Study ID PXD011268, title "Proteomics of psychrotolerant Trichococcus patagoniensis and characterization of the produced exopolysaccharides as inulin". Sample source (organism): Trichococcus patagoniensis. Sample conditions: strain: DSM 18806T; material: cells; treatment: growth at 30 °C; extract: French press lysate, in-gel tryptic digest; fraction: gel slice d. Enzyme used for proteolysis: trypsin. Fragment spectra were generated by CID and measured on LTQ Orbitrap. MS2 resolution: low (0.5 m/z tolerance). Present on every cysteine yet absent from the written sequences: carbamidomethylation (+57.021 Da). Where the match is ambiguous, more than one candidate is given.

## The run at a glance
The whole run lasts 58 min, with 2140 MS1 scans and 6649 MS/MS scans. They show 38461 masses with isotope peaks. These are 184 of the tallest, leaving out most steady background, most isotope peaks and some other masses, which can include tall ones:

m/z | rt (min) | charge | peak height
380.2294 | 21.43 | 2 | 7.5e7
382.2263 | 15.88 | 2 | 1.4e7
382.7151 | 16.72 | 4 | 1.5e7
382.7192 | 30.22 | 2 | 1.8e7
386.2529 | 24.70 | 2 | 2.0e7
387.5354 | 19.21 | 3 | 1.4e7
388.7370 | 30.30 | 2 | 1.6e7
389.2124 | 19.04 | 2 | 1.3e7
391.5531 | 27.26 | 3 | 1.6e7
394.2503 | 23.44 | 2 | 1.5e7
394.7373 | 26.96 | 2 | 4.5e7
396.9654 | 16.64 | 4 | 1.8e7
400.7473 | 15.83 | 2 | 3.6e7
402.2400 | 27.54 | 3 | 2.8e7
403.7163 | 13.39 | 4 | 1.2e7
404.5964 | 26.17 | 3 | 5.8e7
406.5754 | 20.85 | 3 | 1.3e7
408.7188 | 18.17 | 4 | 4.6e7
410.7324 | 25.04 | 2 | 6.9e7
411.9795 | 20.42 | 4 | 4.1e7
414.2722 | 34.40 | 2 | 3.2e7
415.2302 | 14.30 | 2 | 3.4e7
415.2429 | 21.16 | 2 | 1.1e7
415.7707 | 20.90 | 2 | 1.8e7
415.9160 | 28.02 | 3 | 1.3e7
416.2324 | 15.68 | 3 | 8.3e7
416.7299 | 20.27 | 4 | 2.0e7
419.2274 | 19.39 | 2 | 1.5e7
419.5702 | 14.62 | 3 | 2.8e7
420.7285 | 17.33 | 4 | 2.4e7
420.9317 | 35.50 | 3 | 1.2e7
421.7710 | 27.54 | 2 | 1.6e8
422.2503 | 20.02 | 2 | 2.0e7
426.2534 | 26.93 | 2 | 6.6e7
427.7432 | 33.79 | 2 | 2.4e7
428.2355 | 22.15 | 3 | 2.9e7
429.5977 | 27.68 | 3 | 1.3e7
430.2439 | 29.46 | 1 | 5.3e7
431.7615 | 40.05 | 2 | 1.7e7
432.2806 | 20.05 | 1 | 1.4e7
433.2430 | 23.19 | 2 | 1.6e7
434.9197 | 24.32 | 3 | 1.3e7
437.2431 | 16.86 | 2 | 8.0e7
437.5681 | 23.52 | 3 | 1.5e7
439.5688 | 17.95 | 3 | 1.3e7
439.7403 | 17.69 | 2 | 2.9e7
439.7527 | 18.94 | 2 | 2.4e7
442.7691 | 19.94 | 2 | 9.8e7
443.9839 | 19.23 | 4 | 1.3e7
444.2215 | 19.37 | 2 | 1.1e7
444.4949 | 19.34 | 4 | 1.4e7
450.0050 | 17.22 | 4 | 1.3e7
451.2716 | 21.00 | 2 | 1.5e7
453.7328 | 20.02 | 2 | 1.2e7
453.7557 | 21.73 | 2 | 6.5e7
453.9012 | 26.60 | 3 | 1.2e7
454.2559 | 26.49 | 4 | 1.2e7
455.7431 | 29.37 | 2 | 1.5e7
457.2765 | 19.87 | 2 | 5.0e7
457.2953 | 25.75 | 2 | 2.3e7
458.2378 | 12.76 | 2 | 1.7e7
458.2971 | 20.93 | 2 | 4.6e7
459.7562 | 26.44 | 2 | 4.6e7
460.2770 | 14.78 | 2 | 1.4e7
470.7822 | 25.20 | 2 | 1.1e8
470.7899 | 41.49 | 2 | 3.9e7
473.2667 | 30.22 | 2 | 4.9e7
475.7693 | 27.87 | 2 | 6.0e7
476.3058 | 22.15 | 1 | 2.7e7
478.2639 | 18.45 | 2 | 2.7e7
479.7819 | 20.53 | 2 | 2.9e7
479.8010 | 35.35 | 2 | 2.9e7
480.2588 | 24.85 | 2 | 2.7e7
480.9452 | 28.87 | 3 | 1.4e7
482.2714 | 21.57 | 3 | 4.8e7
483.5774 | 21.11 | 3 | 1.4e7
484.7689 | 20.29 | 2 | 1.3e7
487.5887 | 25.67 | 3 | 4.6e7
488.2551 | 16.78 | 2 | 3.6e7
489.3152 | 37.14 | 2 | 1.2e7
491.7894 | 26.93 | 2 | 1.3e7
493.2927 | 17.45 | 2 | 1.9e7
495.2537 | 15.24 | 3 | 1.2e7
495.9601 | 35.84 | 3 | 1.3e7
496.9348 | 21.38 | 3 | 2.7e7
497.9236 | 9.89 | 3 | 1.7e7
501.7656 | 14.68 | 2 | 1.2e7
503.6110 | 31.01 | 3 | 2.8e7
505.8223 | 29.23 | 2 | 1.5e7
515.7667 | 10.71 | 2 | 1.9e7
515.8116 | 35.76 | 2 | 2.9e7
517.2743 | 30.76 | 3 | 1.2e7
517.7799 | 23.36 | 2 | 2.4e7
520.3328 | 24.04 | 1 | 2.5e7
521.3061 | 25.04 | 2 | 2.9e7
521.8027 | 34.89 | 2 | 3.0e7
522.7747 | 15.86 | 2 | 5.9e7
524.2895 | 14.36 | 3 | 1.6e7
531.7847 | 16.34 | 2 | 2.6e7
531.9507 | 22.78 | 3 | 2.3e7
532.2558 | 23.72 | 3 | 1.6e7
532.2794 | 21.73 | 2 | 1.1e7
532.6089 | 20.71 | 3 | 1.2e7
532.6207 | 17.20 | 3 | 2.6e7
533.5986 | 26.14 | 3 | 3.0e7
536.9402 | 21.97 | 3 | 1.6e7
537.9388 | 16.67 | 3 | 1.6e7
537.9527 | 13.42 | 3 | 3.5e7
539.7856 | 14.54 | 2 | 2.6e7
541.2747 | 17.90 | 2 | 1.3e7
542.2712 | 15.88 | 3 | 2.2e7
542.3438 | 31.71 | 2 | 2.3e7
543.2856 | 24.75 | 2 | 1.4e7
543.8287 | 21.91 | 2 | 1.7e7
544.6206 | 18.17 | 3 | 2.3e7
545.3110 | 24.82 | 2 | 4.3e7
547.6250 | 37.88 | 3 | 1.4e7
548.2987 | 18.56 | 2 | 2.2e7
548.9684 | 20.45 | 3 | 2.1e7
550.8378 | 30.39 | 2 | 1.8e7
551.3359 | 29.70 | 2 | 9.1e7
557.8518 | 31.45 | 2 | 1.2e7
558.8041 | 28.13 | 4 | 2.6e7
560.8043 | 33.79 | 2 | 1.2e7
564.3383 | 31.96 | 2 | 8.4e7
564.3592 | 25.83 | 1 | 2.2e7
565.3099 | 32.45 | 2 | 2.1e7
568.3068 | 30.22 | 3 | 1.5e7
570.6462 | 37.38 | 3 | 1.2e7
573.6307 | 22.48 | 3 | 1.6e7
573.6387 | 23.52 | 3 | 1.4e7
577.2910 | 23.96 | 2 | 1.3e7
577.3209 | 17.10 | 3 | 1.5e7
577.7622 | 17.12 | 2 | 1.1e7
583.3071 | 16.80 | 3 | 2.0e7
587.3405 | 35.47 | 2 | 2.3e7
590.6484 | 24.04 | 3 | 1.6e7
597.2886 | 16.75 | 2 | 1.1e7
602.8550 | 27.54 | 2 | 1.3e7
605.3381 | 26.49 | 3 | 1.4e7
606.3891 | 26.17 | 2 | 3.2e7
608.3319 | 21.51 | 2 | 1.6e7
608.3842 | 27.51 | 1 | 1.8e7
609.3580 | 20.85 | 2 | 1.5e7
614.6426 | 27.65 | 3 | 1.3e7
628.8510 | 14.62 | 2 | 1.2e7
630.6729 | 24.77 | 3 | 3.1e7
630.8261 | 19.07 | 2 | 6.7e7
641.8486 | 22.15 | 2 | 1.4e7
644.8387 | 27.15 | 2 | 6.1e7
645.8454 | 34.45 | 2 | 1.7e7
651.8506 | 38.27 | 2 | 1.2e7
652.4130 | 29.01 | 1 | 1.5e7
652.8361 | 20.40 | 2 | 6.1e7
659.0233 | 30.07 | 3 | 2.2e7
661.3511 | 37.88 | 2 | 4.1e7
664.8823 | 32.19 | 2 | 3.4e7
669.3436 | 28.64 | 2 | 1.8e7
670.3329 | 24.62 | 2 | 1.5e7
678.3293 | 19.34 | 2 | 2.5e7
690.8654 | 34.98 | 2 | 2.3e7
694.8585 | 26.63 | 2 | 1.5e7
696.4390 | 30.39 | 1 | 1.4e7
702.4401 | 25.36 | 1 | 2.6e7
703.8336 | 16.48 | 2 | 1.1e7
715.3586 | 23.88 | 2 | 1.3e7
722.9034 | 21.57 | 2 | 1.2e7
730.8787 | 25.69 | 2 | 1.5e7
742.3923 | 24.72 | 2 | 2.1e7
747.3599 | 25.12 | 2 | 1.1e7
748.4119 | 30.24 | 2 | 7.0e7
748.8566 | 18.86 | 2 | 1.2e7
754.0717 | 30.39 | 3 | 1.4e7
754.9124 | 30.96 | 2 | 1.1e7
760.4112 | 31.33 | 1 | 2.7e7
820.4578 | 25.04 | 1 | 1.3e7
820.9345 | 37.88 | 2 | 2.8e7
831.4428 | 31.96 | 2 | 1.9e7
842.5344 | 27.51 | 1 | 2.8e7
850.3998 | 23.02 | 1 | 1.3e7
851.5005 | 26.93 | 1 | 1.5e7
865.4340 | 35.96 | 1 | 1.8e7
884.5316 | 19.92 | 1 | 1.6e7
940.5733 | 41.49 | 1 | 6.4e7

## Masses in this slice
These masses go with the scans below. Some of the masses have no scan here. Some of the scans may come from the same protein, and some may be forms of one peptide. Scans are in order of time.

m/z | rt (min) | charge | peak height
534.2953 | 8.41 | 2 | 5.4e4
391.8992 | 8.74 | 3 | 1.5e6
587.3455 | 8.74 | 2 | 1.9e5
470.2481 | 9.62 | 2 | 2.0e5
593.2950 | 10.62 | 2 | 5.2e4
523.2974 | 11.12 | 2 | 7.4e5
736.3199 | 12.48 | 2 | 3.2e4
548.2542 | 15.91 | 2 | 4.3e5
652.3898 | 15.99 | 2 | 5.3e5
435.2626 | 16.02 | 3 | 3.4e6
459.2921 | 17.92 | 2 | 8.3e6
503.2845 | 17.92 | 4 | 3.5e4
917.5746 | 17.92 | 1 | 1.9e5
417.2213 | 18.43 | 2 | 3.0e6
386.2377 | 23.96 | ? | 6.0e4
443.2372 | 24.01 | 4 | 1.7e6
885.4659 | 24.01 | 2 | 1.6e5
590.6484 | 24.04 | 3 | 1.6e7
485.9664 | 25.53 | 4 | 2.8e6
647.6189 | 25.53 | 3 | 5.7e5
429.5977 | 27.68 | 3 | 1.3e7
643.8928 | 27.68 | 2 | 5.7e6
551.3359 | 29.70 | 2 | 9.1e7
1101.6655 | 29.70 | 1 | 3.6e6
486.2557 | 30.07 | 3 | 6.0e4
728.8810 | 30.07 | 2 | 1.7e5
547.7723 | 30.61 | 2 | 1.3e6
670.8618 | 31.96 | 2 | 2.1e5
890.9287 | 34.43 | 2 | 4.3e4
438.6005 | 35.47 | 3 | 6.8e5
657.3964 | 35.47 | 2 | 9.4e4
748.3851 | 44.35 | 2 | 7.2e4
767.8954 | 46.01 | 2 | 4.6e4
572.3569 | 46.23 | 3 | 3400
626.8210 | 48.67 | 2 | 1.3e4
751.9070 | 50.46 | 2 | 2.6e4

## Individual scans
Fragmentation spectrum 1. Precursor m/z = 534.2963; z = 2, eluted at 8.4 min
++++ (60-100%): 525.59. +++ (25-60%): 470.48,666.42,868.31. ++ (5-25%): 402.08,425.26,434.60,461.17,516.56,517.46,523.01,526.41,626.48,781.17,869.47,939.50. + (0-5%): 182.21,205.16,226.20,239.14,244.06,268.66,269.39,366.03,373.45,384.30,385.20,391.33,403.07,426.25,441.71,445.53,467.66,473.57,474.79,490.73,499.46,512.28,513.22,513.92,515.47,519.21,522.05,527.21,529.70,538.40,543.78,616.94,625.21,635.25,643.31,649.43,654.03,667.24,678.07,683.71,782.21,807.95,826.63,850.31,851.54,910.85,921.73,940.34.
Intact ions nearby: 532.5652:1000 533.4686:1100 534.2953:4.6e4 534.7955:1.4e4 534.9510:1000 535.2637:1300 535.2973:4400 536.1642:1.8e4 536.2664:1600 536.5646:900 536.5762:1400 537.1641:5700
Ranking:
1. KASDKIYSR, 99%
Peak identities: 182.21: b2-H2O+, 244.06: y2-H2O+, 385.20: b4-NH3+, 402.08: b4+, 403.07: b4+ isotope, 425.26: y3+, 434.60: y7++, 470.48: y8++, 512.28: b5-H2O+, 525.59: precursor-H2O++, 538.40: y4+, 643.31: b6+, 666.42: y5+, 667.24: y5+ isotope, 850.31: y7-H2O+, 868.31: y7+, 869.47: y7+ isotope, 939.50: y8+, 940.34: y8+ isotope

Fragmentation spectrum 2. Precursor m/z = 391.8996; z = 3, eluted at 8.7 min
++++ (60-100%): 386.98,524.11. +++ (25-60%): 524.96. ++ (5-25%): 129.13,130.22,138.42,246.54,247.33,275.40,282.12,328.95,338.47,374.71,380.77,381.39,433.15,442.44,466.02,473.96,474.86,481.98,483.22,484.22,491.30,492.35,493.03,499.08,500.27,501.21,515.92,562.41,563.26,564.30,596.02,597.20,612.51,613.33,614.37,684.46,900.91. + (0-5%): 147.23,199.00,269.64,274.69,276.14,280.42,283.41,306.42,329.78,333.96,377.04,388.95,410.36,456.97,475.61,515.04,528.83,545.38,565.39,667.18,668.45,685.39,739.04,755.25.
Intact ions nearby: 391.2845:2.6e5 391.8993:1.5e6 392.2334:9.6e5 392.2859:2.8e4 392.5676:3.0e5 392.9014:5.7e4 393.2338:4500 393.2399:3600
Ranking:
1. KVEAALASEKK, 98%
Peak identities: 129.13: y1-H2O+, 147.23: y1+, 246.54: y4++, 275.40: y2+, 282.12: y5++, 338.47: y6++, 410.36: b4-H2O+, 473.96: y9++, 491.30: y4+, 562.41: y5+, 612.51: b6+

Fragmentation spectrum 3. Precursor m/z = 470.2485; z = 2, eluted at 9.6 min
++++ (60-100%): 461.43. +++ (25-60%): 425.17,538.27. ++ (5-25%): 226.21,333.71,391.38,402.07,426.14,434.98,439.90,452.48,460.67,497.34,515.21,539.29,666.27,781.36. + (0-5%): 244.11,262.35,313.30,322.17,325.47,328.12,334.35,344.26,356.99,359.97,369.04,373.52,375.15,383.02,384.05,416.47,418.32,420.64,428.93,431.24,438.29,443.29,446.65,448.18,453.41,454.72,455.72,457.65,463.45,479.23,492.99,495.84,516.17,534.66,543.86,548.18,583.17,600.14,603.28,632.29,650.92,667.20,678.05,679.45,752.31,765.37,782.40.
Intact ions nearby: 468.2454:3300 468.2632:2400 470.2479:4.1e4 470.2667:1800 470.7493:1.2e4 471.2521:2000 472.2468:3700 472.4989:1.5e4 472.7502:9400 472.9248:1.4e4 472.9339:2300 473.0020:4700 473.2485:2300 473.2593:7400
Compared with scan 1, the neutral mass is about 128.10 Da lighter. Recurring here: scan 1's y3+, y4+, y5+ and y7++. Shifted by that mass: scan 1's b6+ to 515.21 (b5+ here).
Ranking:
1. ASDKIYSR, 99%
Peak identities: 244.11: y2-H2O+, 333.71: y5++, 384.05: b4-H2O+, 391.38: y6++, 402.07: b4+, 425.17: y3+, 426.14: y3+ isotope, 434.98: y7++, 461.43: precursor-H2O++, 497.34: b5-H2O+, 515.21: b5+, 516.17: b5+ isotope, 538.27: y4+, 539.29: y4+ isotope, 666.27: y5+, 667.20: y5+ isotope, 765.37: b7+, 781.36: y6+, 782.40: y6+ isotope

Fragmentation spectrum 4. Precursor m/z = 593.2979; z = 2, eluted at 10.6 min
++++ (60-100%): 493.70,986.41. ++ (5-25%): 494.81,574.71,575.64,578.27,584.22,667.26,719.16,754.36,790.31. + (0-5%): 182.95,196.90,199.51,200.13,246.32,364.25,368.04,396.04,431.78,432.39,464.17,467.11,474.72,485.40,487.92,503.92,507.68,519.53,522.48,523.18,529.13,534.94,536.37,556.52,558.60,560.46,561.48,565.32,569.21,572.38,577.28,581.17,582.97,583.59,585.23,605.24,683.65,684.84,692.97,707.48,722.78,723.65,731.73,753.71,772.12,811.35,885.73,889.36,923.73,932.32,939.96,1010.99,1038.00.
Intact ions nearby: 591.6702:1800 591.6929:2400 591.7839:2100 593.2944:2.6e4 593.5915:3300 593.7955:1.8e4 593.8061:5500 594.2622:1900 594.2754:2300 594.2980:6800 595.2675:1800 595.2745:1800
Ranking:
1. AQPVAEASGEAR, 99%
Peak identities: 182.95: b2-NH3+, 200.13: b2+, 467.11: b5+, 493.70: y10++, 578.27: b6-H2O+, 584.22: precursor-H2O++, 667.26: b7+, 719.16: y7+, 754.36: b8+, 790.31: y8+, 811.35: b9+, 889.36: y9+, 986.41: y10+

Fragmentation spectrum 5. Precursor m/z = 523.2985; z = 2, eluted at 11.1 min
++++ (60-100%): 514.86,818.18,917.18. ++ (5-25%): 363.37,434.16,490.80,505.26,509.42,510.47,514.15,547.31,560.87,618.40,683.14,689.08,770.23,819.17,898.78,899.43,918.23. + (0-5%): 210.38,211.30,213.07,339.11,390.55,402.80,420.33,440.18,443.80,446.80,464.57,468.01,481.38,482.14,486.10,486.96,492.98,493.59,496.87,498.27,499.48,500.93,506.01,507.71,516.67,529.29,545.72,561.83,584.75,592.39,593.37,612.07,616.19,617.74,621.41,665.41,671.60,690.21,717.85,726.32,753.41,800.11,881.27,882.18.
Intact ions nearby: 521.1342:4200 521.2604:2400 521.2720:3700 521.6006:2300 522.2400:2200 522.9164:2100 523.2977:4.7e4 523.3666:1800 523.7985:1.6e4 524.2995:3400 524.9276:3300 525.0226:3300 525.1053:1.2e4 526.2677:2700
Ranking:
1. KVEAALASEK, 99%
Peak identities: 339.11: b3-H2O+, 434.16: y4+, 482.14: b5-NH3+, 514.15: precursor-H2O++, 547.31: y5+, 618.40: y6+, 683.14: b7+, 689.08: y7+, 690.21: y7+ isotope, 770.23: b8+, 818.18: y8+, 819.17: y8+ isotope, 881.27: b9-H2O+, 899.43: b9+, 917.18: y9+, 918.23: y9+ isotope

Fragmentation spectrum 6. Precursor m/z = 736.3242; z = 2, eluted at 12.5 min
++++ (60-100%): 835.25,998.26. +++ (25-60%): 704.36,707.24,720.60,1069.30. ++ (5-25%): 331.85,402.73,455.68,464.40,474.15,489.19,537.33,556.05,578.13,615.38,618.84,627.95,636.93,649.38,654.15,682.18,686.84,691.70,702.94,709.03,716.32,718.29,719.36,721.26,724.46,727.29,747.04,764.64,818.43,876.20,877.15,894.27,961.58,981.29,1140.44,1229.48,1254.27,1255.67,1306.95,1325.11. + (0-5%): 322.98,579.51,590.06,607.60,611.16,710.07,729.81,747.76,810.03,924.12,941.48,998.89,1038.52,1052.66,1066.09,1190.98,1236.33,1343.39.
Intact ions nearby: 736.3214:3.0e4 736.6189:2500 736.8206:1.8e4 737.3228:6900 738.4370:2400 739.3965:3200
Ranking:
1. SEDAAYQENM(ox)VAK, 99%
Peak identities: 331.85: b3+, 474.15: b5+, 578.13: y5+, 636.93: b6+, 707.24: y6+, 727.29: precursor-H2O++, 747.04: b7-H2O+, 835.25: y7+, 876.20: b8-H2O+, 894.27: b8+, 981.29: y8-NH3+, 998.26: y8+, 1069.30: y9+, 1140.44: y10+, 1236.33: b11-H2O+, 1254.27: b11+

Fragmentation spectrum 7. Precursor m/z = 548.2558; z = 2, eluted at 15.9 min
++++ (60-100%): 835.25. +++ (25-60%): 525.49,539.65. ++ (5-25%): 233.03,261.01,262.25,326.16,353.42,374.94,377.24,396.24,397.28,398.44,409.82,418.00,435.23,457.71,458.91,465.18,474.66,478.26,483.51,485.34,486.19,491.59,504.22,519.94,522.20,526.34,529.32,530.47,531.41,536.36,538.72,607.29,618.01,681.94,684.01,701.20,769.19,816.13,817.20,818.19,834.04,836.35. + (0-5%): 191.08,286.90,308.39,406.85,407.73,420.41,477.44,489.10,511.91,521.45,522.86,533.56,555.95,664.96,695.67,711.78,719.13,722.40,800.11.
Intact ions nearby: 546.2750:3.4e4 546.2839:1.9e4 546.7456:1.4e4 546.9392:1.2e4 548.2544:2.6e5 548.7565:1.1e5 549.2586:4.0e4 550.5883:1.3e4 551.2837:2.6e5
Ranking:
1. LFNNETDSR, 99%
Peak identities: 233.03: a2+, 261.01: b2+, 262.25: y2+, 374.94: b3+, 377.24: y3+, 478.26: y4+, 489.10: b4+, 491.59: y8++, 539.65: precursor-H2O++, 607.29: y5+, 618.01: b5+, 701.20: b6-H2O+, 719.13: b6+, 818.19: y7-NH3+, 835.25: y7+, 836.35: y7+ isotope

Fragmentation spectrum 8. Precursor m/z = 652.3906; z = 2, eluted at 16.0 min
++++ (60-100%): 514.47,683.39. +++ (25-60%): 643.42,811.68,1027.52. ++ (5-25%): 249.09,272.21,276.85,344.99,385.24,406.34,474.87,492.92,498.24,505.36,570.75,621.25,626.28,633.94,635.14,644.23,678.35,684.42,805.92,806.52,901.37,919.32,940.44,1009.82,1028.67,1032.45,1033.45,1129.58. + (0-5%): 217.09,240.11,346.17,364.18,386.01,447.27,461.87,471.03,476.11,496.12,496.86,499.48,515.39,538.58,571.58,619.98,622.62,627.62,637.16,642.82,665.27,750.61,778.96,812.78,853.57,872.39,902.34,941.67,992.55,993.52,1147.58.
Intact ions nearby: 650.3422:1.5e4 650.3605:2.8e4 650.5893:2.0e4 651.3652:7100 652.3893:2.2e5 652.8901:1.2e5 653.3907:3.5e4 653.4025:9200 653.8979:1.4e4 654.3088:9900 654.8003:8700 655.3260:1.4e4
Ranking:
1. YISEKGKILPR, 99%
Peak identities: 249.09: a2+, 272.21: y2+, 276.85: b2+, 364.18: b3+, 385.24: y3+, 406.34: y7++, 498.24: y4+, 514.47: y9++, 570.75: y10++, 621.25: b5+, 626.28: y5+, 643.42: precursor-H2O++, 678.35: b6+, 683.39: y6+, 684.42: y6+ isotope, 806.52: b7+, 811.68: y7+, 812.78: y7+ isotope, 901.37: b8-H2O+, 919.32: b8+, 940.44: y8+, 1027.52: y9+, 1028.67: y9+ isotope, 1032.45: b9+, 1033.45: b9+ isotope, 1129.58: b10+

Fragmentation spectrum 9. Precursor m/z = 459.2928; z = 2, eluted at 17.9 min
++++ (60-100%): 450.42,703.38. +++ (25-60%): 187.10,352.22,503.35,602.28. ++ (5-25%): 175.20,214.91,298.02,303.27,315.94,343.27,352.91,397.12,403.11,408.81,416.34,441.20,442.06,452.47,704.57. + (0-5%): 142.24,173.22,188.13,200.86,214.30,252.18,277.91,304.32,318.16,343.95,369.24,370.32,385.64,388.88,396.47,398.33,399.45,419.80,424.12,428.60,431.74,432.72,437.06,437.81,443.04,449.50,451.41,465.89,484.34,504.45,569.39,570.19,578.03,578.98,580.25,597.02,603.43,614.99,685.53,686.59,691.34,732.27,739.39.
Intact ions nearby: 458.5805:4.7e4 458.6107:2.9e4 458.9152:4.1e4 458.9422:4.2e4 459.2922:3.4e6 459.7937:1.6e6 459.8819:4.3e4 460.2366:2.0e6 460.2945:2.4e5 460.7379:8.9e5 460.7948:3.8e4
Ranking:
1. TLTVSIKR, 99%
Peak identities: 175.20: y1+, 187.10: a2+, 214.91: b2+, 298.02: b3-H2O+, 303.27: y2+, 315.94: b3+, 343.27: y6-H2O++, 352.22: y6++, 397.12: b4-H2O+, 416.34: y3+, 450.42: precursor-H2O++, 503.35: y4+, 504.45: y4+ isotope, 602.28: y5+, 603.43: y5+ isotope, 703.38: y6+, 704.57: y6+ isotope

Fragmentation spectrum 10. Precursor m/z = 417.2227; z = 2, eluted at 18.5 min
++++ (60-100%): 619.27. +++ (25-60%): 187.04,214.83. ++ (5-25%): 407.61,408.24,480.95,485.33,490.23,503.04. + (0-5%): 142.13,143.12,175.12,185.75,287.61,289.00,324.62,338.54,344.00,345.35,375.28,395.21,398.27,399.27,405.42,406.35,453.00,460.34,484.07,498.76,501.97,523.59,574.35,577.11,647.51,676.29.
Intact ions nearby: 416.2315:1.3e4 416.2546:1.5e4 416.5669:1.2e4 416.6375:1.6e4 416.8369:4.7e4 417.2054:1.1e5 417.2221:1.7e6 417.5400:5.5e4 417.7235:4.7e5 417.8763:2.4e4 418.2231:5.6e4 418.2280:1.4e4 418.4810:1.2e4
Ranking:
1. TIEDSLR, 30%
2. ITEDTVR, 15%
The fragments do not clearly separate these candidates.
Peak identities, assuming the first: 187.04: a2+, 214.83: b2+, 344.00: b3+, 408.24: precursor-H2O++, 490.23: y4+, 619.27: y5+

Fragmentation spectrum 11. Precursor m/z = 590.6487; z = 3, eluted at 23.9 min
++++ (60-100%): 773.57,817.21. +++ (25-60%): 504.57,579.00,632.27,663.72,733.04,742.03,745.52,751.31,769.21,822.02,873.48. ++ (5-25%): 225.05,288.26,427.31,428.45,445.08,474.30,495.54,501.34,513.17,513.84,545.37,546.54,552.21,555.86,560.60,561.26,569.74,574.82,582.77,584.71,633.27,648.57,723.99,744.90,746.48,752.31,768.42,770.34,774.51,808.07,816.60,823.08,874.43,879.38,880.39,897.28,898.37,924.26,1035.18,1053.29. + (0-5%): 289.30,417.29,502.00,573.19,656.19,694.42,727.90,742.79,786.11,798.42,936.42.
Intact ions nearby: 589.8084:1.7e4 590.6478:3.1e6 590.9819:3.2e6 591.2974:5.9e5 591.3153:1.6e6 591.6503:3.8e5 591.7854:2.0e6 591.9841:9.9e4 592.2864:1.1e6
Ranking:
1. HSGYPGGLKQISAGELR, 99%
Peak identities: 225.05: b2+, 288.26: y2+, 417.29: y3+, 445.08: b4+, 474.30: y4+, 501.34: y9++, 513.17: b10++, 545.37: y5+, 561.26: b11-NH3++ or b11-H2O++, 569.74: b11++, 584.71: precursor-H2O+++, 632.27: y6+, 633.27: y6+ isotope, 656.19: b7+, 663.72: y13++, 733.04: b15-H2O++, 742.03: b15++, 744.90: y14++, 751.31: b8-H2O+, 752.31: b8-H2O+ isotope, 769.21: b8+, 770.34: b8+ isotope, 773.57: y15++, 798.42: b16++, 817.21: y16++, 873.48: y8+, 874.43: y8+ isotope, 879.38: b9-H2O+, 897.28: b9+, 898.37: b9+ isotope

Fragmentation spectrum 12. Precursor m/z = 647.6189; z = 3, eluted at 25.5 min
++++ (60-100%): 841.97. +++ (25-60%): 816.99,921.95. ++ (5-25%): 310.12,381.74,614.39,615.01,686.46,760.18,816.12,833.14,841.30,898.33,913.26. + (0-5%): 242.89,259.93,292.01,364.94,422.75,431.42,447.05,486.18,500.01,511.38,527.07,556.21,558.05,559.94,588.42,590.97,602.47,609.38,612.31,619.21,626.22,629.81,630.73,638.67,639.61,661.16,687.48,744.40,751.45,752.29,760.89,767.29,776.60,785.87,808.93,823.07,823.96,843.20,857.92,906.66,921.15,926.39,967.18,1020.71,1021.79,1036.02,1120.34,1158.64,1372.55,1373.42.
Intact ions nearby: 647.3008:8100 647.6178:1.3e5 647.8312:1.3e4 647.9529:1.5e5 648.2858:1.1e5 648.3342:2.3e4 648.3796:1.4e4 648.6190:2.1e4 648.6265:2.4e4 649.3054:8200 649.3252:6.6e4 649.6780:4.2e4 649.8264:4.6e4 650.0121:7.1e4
Ranking:
1. VCYFCANHIDHVDYK, 99%
Peak identities: 259.93: b2+, 310.12: y2+, 615.01: y14+++, 686.46: y11++, 760.18: y12++, 816.12: b13++, 841.30: y13++

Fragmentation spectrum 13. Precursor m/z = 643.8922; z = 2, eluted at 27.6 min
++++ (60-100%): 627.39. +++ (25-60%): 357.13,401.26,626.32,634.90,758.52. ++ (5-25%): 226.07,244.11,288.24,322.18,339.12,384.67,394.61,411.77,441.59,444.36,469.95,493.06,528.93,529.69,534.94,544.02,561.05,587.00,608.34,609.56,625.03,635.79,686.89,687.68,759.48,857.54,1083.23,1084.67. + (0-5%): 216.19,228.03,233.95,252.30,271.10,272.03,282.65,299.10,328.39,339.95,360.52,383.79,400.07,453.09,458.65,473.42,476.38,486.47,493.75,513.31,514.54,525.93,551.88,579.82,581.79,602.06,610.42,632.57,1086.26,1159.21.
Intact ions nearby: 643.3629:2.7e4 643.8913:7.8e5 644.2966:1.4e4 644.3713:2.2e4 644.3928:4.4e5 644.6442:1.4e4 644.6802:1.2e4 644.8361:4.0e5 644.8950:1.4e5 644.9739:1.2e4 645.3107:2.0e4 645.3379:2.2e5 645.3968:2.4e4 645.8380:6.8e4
Ranking:
1. LSTQVATILRGK, 99%
Peak identities: 473.42: y4+, 534.94: y10-H2O++, 544.02: y10++, 634.90: precursor-H2O++, 687.68: y6+, 758.52: y7+, 759.48: y7+ isotope, 857.54: y8+

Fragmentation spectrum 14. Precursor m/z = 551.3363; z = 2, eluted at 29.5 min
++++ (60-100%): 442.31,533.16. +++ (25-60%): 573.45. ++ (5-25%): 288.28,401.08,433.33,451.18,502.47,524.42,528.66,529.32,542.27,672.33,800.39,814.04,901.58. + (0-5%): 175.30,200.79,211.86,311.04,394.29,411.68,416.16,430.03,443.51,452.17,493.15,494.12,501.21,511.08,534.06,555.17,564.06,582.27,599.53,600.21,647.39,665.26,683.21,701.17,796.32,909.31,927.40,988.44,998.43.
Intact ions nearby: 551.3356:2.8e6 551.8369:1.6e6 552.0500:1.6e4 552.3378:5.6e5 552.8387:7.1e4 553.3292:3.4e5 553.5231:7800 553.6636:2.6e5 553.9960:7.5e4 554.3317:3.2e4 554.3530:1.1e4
Relative to scan 13, this peptide measures about 185.11 Da lighter. Shifted by that mass, divided by the ion's charge: scan 13's y4+ to 288.28 (y2+ here), y6+ to 502.47 (y4+ here), y7+ to 573.45 (y5+ here), y8+ to 672.33 (y6+ here), y10++ to 451.18 (y8++ here).
Ranking:
1. LSTQVATILR, 99%
Peak identities: 288.28: y2+, 401.08: y3+, 430.03: b4+, 442.31: y8-H2O++, 451.18: y8++, 502.47: y4+, 511.08: b5-H2O+, 529.32: b5+, 542.27: precursor-H2O++, 573.45: y5+, 600.21: b6+, 672.33: y6+, 701.17: b7+, 796.32: b8-H2O+, 800.39: y7+, 901.58: y8+, 909.31: b9-H2O+, 927.40: b9+

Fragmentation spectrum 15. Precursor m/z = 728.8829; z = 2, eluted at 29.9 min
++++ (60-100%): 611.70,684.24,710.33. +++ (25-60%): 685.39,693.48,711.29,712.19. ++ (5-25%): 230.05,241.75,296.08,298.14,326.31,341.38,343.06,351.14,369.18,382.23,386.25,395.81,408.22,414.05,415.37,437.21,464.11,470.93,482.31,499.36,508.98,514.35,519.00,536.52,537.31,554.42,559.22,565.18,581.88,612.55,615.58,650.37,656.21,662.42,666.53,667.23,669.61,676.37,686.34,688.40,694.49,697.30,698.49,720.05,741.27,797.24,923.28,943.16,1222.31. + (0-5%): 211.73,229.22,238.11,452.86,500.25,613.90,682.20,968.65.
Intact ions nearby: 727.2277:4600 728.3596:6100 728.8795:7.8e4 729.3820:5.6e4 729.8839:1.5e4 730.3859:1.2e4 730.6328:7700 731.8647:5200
Ranking:
1. SFPDNVVIAGNPAR, 90%
Peak identities: 343.06: y3+, 514.35: y5+, 554.42: y11-H2O++, 611.70: y12++, 698.49: y7+, 741.27: b7-H2O+, 797.24: y8+, 943.16: b9+

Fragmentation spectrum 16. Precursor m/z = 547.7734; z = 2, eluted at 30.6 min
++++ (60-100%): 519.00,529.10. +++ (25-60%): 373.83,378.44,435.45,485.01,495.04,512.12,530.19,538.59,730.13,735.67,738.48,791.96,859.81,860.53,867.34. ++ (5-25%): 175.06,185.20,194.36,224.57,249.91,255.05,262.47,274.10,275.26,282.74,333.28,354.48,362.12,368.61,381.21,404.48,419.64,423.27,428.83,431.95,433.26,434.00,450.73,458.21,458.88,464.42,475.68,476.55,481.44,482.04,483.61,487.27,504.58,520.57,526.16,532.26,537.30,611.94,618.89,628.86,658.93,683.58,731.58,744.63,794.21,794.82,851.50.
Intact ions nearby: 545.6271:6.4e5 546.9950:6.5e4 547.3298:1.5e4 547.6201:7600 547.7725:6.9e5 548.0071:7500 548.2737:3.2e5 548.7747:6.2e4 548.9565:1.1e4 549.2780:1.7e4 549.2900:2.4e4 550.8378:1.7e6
Ranking: none found

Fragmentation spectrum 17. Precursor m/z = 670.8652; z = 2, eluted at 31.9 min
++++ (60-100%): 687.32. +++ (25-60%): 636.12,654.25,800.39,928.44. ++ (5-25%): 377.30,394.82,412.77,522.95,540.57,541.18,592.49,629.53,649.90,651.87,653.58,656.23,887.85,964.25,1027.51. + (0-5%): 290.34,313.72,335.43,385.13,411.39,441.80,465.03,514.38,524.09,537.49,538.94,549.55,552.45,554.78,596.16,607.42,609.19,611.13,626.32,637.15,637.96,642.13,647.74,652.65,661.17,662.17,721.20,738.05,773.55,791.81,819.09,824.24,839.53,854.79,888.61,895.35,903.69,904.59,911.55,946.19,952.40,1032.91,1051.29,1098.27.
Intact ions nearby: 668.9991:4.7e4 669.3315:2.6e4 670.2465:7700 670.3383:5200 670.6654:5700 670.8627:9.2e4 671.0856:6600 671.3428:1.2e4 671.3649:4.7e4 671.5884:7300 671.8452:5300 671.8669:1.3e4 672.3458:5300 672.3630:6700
Ranking:
1. ELAVQIPNVSDR, 99%
Peak identities: 385.13: a4+, 522.95: b5-H2O+, 541.18: b5+, 626.32: a6+, 636.12: b6-H2O+, 654.25: b6+, 687.32: y6+, 800.39: y7+, 928.44: y8+, 1027.51: y9+

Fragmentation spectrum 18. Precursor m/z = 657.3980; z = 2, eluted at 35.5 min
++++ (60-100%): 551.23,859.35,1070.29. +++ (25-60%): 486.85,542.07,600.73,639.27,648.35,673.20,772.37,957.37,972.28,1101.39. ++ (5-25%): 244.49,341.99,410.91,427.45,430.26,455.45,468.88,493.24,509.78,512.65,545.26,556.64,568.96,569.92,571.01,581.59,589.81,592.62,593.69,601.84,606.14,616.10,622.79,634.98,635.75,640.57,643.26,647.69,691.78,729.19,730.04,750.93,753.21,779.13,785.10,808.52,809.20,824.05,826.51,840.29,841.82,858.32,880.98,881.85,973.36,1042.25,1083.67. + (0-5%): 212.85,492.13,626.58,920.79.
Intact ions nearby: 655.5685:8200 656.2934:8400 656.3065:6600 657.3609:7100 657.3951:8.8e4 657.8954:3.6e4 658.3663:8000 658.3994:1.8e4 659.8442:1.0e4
Ranking:
1. LVELSVKGMLPK, 99%
Peak identities: 212.85: b2+, 341.99: b3+, 430.26: y8++, 486.85: y9++, 542.07: b5+, 545.26: y5+, 551.23: y10++, 600.73: y11++, 648.35: precursor-H2O++, 673.20: y6+, 772.37: y7+, 809.20: b8-NH3+, 826.51: b8+, 859.35: y8+, 957.37: b9+, 972.28: y9+, 973.36: y9+ isotope, 1070.29: b10+, 1101.39: y10+

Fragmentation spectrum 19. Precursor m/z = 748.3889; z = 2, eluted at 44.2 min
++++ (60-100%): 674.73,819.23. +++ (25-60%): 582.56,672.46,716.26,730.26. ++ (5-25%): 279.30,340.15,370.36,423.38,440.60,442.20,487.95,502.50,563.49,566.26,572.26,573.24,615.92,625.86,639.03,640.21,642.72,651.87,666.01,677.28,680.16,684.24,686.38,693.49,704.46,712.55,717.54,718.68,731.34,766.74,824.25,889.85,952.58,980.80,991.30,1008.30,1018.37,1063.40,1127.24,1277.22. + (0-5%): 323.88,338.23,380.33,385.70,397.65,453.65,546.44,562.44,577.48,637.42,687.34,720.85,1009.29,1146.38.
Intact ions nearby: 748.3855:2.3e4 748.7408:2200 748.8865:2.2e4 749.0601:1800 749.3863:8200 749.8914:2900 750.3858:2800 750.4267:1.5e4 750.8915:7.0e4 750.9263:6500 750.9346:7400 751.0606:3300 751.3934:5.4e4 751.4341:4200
Ranking:
1. SRIMALM(ox)PFTLAE, 99%
Peak identities: 340.15: b3-NH3+, 487.95: b4+, 582.56: b10++, 672.46: b6+, 674.73: b12++, 677.28: y6+, 819.23: b7+, 824.25: y7+, 1008.30: y9+, 1009.29: y9+ isotope, 1063.40: b9+, 1146.38: b10-H2O+

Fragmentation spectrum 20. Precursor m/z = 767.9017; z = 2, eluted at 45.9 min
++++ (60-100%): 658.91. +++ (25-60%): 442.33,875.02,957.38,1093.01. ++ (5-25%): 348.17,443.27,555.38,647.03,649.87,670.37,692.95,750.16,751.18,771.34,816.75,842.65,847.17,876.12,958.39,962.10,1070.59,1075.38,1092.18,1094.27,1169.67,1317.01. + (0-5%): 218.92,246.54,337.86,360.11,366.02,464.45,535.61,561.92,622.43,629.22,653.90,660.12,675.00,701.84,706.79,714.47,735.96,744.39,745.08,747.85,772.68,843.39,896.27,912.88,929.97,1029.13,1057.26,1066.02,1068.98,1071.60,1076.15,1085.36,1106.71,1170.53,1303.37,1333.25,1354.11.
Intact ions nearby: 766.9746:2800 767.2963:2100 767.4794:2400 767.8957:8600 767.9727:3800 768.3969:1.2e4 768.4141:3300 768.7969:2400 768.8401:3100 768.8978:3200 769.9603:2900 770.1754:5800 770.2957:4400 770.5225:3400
Ranking:
1. W(diox)FVIDATDIPLGR, 90%
Peak identities: 348.17: b2-H2O+, 366.02: b2+, 442.33: y4+, 443.27: y4+ isotope, 555.38: y5+, 649.87: y12-H2O++, 658.91: y12++, 670.37: y6+, 771.34: y7+, 842.65: y8+, 957.38: y9+, 958.39: y9+ isotope, 1070.59: y10+, 1071.60: y10+ isotope, 1075.38: b9-H2O+, 1169.67: y11+, 1170.53: y11+ isotope

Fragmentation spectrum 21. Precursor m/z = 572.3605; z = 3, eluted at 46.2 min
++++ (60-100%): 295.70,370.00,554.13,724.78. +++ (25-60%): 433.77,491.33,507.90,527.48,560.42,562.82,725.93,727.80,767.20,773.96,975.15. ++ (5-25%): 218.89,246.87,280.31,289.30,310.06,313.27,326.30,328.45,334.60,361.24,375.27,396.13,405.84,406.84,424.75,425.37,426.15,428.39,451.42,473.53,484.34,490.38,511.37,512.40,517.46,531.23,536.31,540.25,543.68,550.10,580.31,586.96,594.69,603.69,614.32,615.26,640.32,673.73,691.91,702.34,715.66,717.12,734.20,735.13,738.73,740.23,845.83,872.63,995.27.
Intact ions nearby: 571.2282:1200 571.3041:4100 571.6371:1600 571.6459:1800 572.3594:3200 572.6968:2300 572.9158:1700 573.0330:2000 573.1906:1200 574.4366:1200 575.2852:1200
Ranking: none found

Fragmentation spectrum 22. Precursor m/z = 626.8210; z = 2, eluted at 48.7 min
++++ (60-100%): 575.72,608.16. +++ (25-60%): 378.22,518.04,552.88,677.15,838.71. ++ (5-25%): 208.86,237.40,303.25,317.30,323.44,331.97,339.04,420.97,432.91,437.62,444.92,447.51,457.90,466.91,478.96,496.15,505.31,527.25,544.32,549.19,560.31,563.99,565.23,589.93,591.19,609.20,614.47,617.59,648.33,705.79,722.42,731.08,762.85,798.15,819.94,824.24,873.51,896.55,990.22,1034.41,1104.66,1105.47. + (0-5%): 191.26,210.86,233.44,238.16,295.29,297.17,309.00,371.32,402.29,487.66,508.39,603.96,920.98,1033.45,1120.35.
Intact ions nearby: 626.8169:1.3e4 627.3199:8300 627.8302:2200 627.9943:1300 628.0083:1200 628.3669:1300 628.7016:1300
Ranking:
1. IMALM(ox)PFTLAE, 75%
2. IM(ox)ALMPFTLAE, 15%
The doubt is over which residue is modified.
Peak identities, assuming the first: 331.97: y3+, 432.91: y4+, 677.15: y6+, 824.24: y7+, 990.22: y9-H2O+, 1034.41: b9+, 1105.47: b10+

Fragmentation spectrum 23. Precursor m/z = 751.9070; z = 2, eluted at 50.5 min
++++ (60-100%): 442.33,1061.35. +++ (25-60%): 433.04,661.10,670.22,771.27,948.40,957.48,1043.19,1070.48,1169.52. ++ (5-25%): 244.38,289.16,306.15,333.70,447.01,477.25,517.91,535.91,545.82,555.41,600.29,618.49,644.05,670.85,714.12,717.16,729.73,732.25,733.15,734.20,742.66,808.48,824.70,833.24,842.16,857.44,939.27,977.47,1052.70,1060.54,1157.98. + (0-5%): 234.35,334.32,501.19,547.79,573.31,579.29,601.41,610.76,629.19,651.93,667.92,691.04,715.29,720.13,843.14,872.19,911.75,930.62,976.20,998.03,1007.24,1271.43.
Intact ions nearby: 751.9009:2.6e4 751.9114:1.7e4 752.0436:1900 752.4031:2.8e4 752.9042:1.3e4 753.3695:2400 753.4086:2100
Compared with scan 20, this peptide measures about 31.99 Da lighter. Shared peaks include that scan's y4+, y5+, y6+, y7+, y8+, y9+, y10+ and y11+.
Ranking:
1. WFVIDATDIPLGR, 99%
Peak identities: 306.15: a2+, 433.04: b3+, 442.33: y4+, 555.41: y5+, 661.10: b5+, 670.22: y6+, 714.12: b6-H2O+, 715.29: b6-H2O+ isotope, 732.25: b6+, 733.15: b6+ isotope, 771.27: y7+, 833.24: b7+, 842.16: y8+, 843.14: y8+ isotope, 939.27: y9-H2O+, 948.40: b8+, 957.48: y9+, 1061.35: b9+, 1070.48: y10+, 1169.52: y11+, 1271.43: b11+

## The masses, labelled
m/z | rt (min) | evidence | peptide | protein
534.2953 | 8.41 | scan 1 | KASDKIYSR | rplM
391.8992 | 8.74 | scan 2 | KVEAALASEKK | rpsS
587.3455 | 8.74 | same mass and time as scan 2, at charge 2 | KVEAALASEKK | rpsS
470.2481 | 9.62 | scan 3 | ASDKIYSR | rplM
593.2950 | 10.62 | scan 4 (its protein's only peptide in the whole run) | AQPVAEASGEAR | Uncharacterized protein (A0A2T5IHG7) (rests on one peptide)
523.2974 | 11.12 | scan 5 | KVEAALASEK | rpsS
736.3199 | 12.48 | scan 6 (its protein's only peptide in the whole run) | SEDAAYQENM(ox)VAK | Major membrane immunogen (Membrane-anchored lipoprotein) (A0A2T5IJG5) (rests on one peptide)
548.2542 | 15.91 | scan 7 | LFNNETDSR | Acetyltransferase (A0A2T5IBB2)
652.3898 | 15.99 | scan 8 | YISEKGKILPR | rpsR
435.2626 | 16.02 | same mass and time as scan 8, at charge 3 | YISEKGKILPR | rpsR
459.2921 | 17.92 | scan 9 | TLTVSIKR | rpsR
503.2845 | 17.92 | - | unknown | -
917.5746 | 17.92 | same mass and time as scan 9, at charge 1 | TLTVSIKR | rpsR
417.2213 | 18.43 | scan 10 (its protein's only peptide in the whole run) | TIEDSLR (only a guess) | Phosphate transport system permease protein PstA (A0A2T5IMG7), if the peptide is right (rests on one peptide)
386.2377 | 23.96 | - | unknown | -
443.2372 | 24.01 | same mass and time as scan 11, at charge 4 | HSGYPGGLKQISAGELR | rplM
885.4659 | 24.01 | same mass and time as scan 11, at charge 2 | HSGYPGGLKQISAGELR | rplM
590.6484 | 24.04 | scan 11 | HSGYPGGLKQISAGELR | rplM
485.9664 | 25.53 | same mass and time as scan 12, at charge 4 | VCYFCANHIDHVDYK | rpsR
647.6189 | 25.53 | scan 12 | VCYFCANHIDHVDYK | rpsR
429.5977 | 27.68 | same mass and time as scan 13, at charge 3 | LSTQVATILRGK | rplM
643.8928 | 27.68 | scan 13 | LSTQVATILRGK | rplM
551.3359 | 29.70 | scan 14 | LSTQVATILR | rplM
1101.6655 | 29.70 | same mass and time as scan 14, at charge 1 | LSTQVATILR | rplM
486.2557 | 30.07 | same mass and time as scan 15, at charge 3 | SFPDNVVIAGNPAR | Acetyltransferase (A0A2T5IBB2)
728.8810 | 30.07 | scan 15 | SFPDNVVIAGNPAR | Acetyltransferase (A0A2T5IBB2)
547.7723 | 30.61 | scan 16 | unknown | -
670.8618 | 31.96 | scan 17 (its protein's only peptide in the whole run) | ELAVQIPNVSDR | HxlR family transcriptional regulator (A0A2T5IKL3) (rests on one peptide)
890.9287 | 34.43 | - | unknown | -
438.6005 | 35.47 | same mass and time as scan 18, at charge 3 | LVELSVKGMLPK | rplM
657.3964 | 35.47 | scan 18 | LVELSVKGMLPK | rplM
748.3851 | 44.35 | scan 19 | SRIMALM(ox)PFTLAE | rpsR
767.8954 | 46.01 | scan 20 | W(diox)FVIDATDIPLGR | rplM
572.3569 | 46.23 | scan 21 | unknown | -
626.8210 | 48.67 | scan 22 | IMALM(ox)PFTLAE (site uncertain) | rpsR
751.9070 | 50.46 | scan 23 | WFVIDATDIPLGR | rplM

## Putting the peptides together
- Scans 1, 3, 11, 13, 14, 18, 20 and 23: 7 peptides of Large ribosomal subunit protein uL13 (rplM, A0A2T5IHD5). These scans cover residues 16-40, 69-94 and 101-112 of its 147 residues.
- Scans 2 and 5: 2 peptides of Small ribosomal subunit protein uS19 (rpsS, A0A2T5IP91). These scans cover residues 18-28 of its 93 residues.
- Scans 7 and 15: 2 peptides of Acetyltransferase (C8U37_12418, A0A2T5IBB2). These scans cover residues 34-42 and 164-177 of its 188 residues.
- Scans 8, 9, 12, 19 and 22: 5 peptides of Small ribosomal subunit protein bS18 (rpsR, A0A2T5III7). These scans cover residues 16-30, 38-48 and 60-80 of its 80 residues.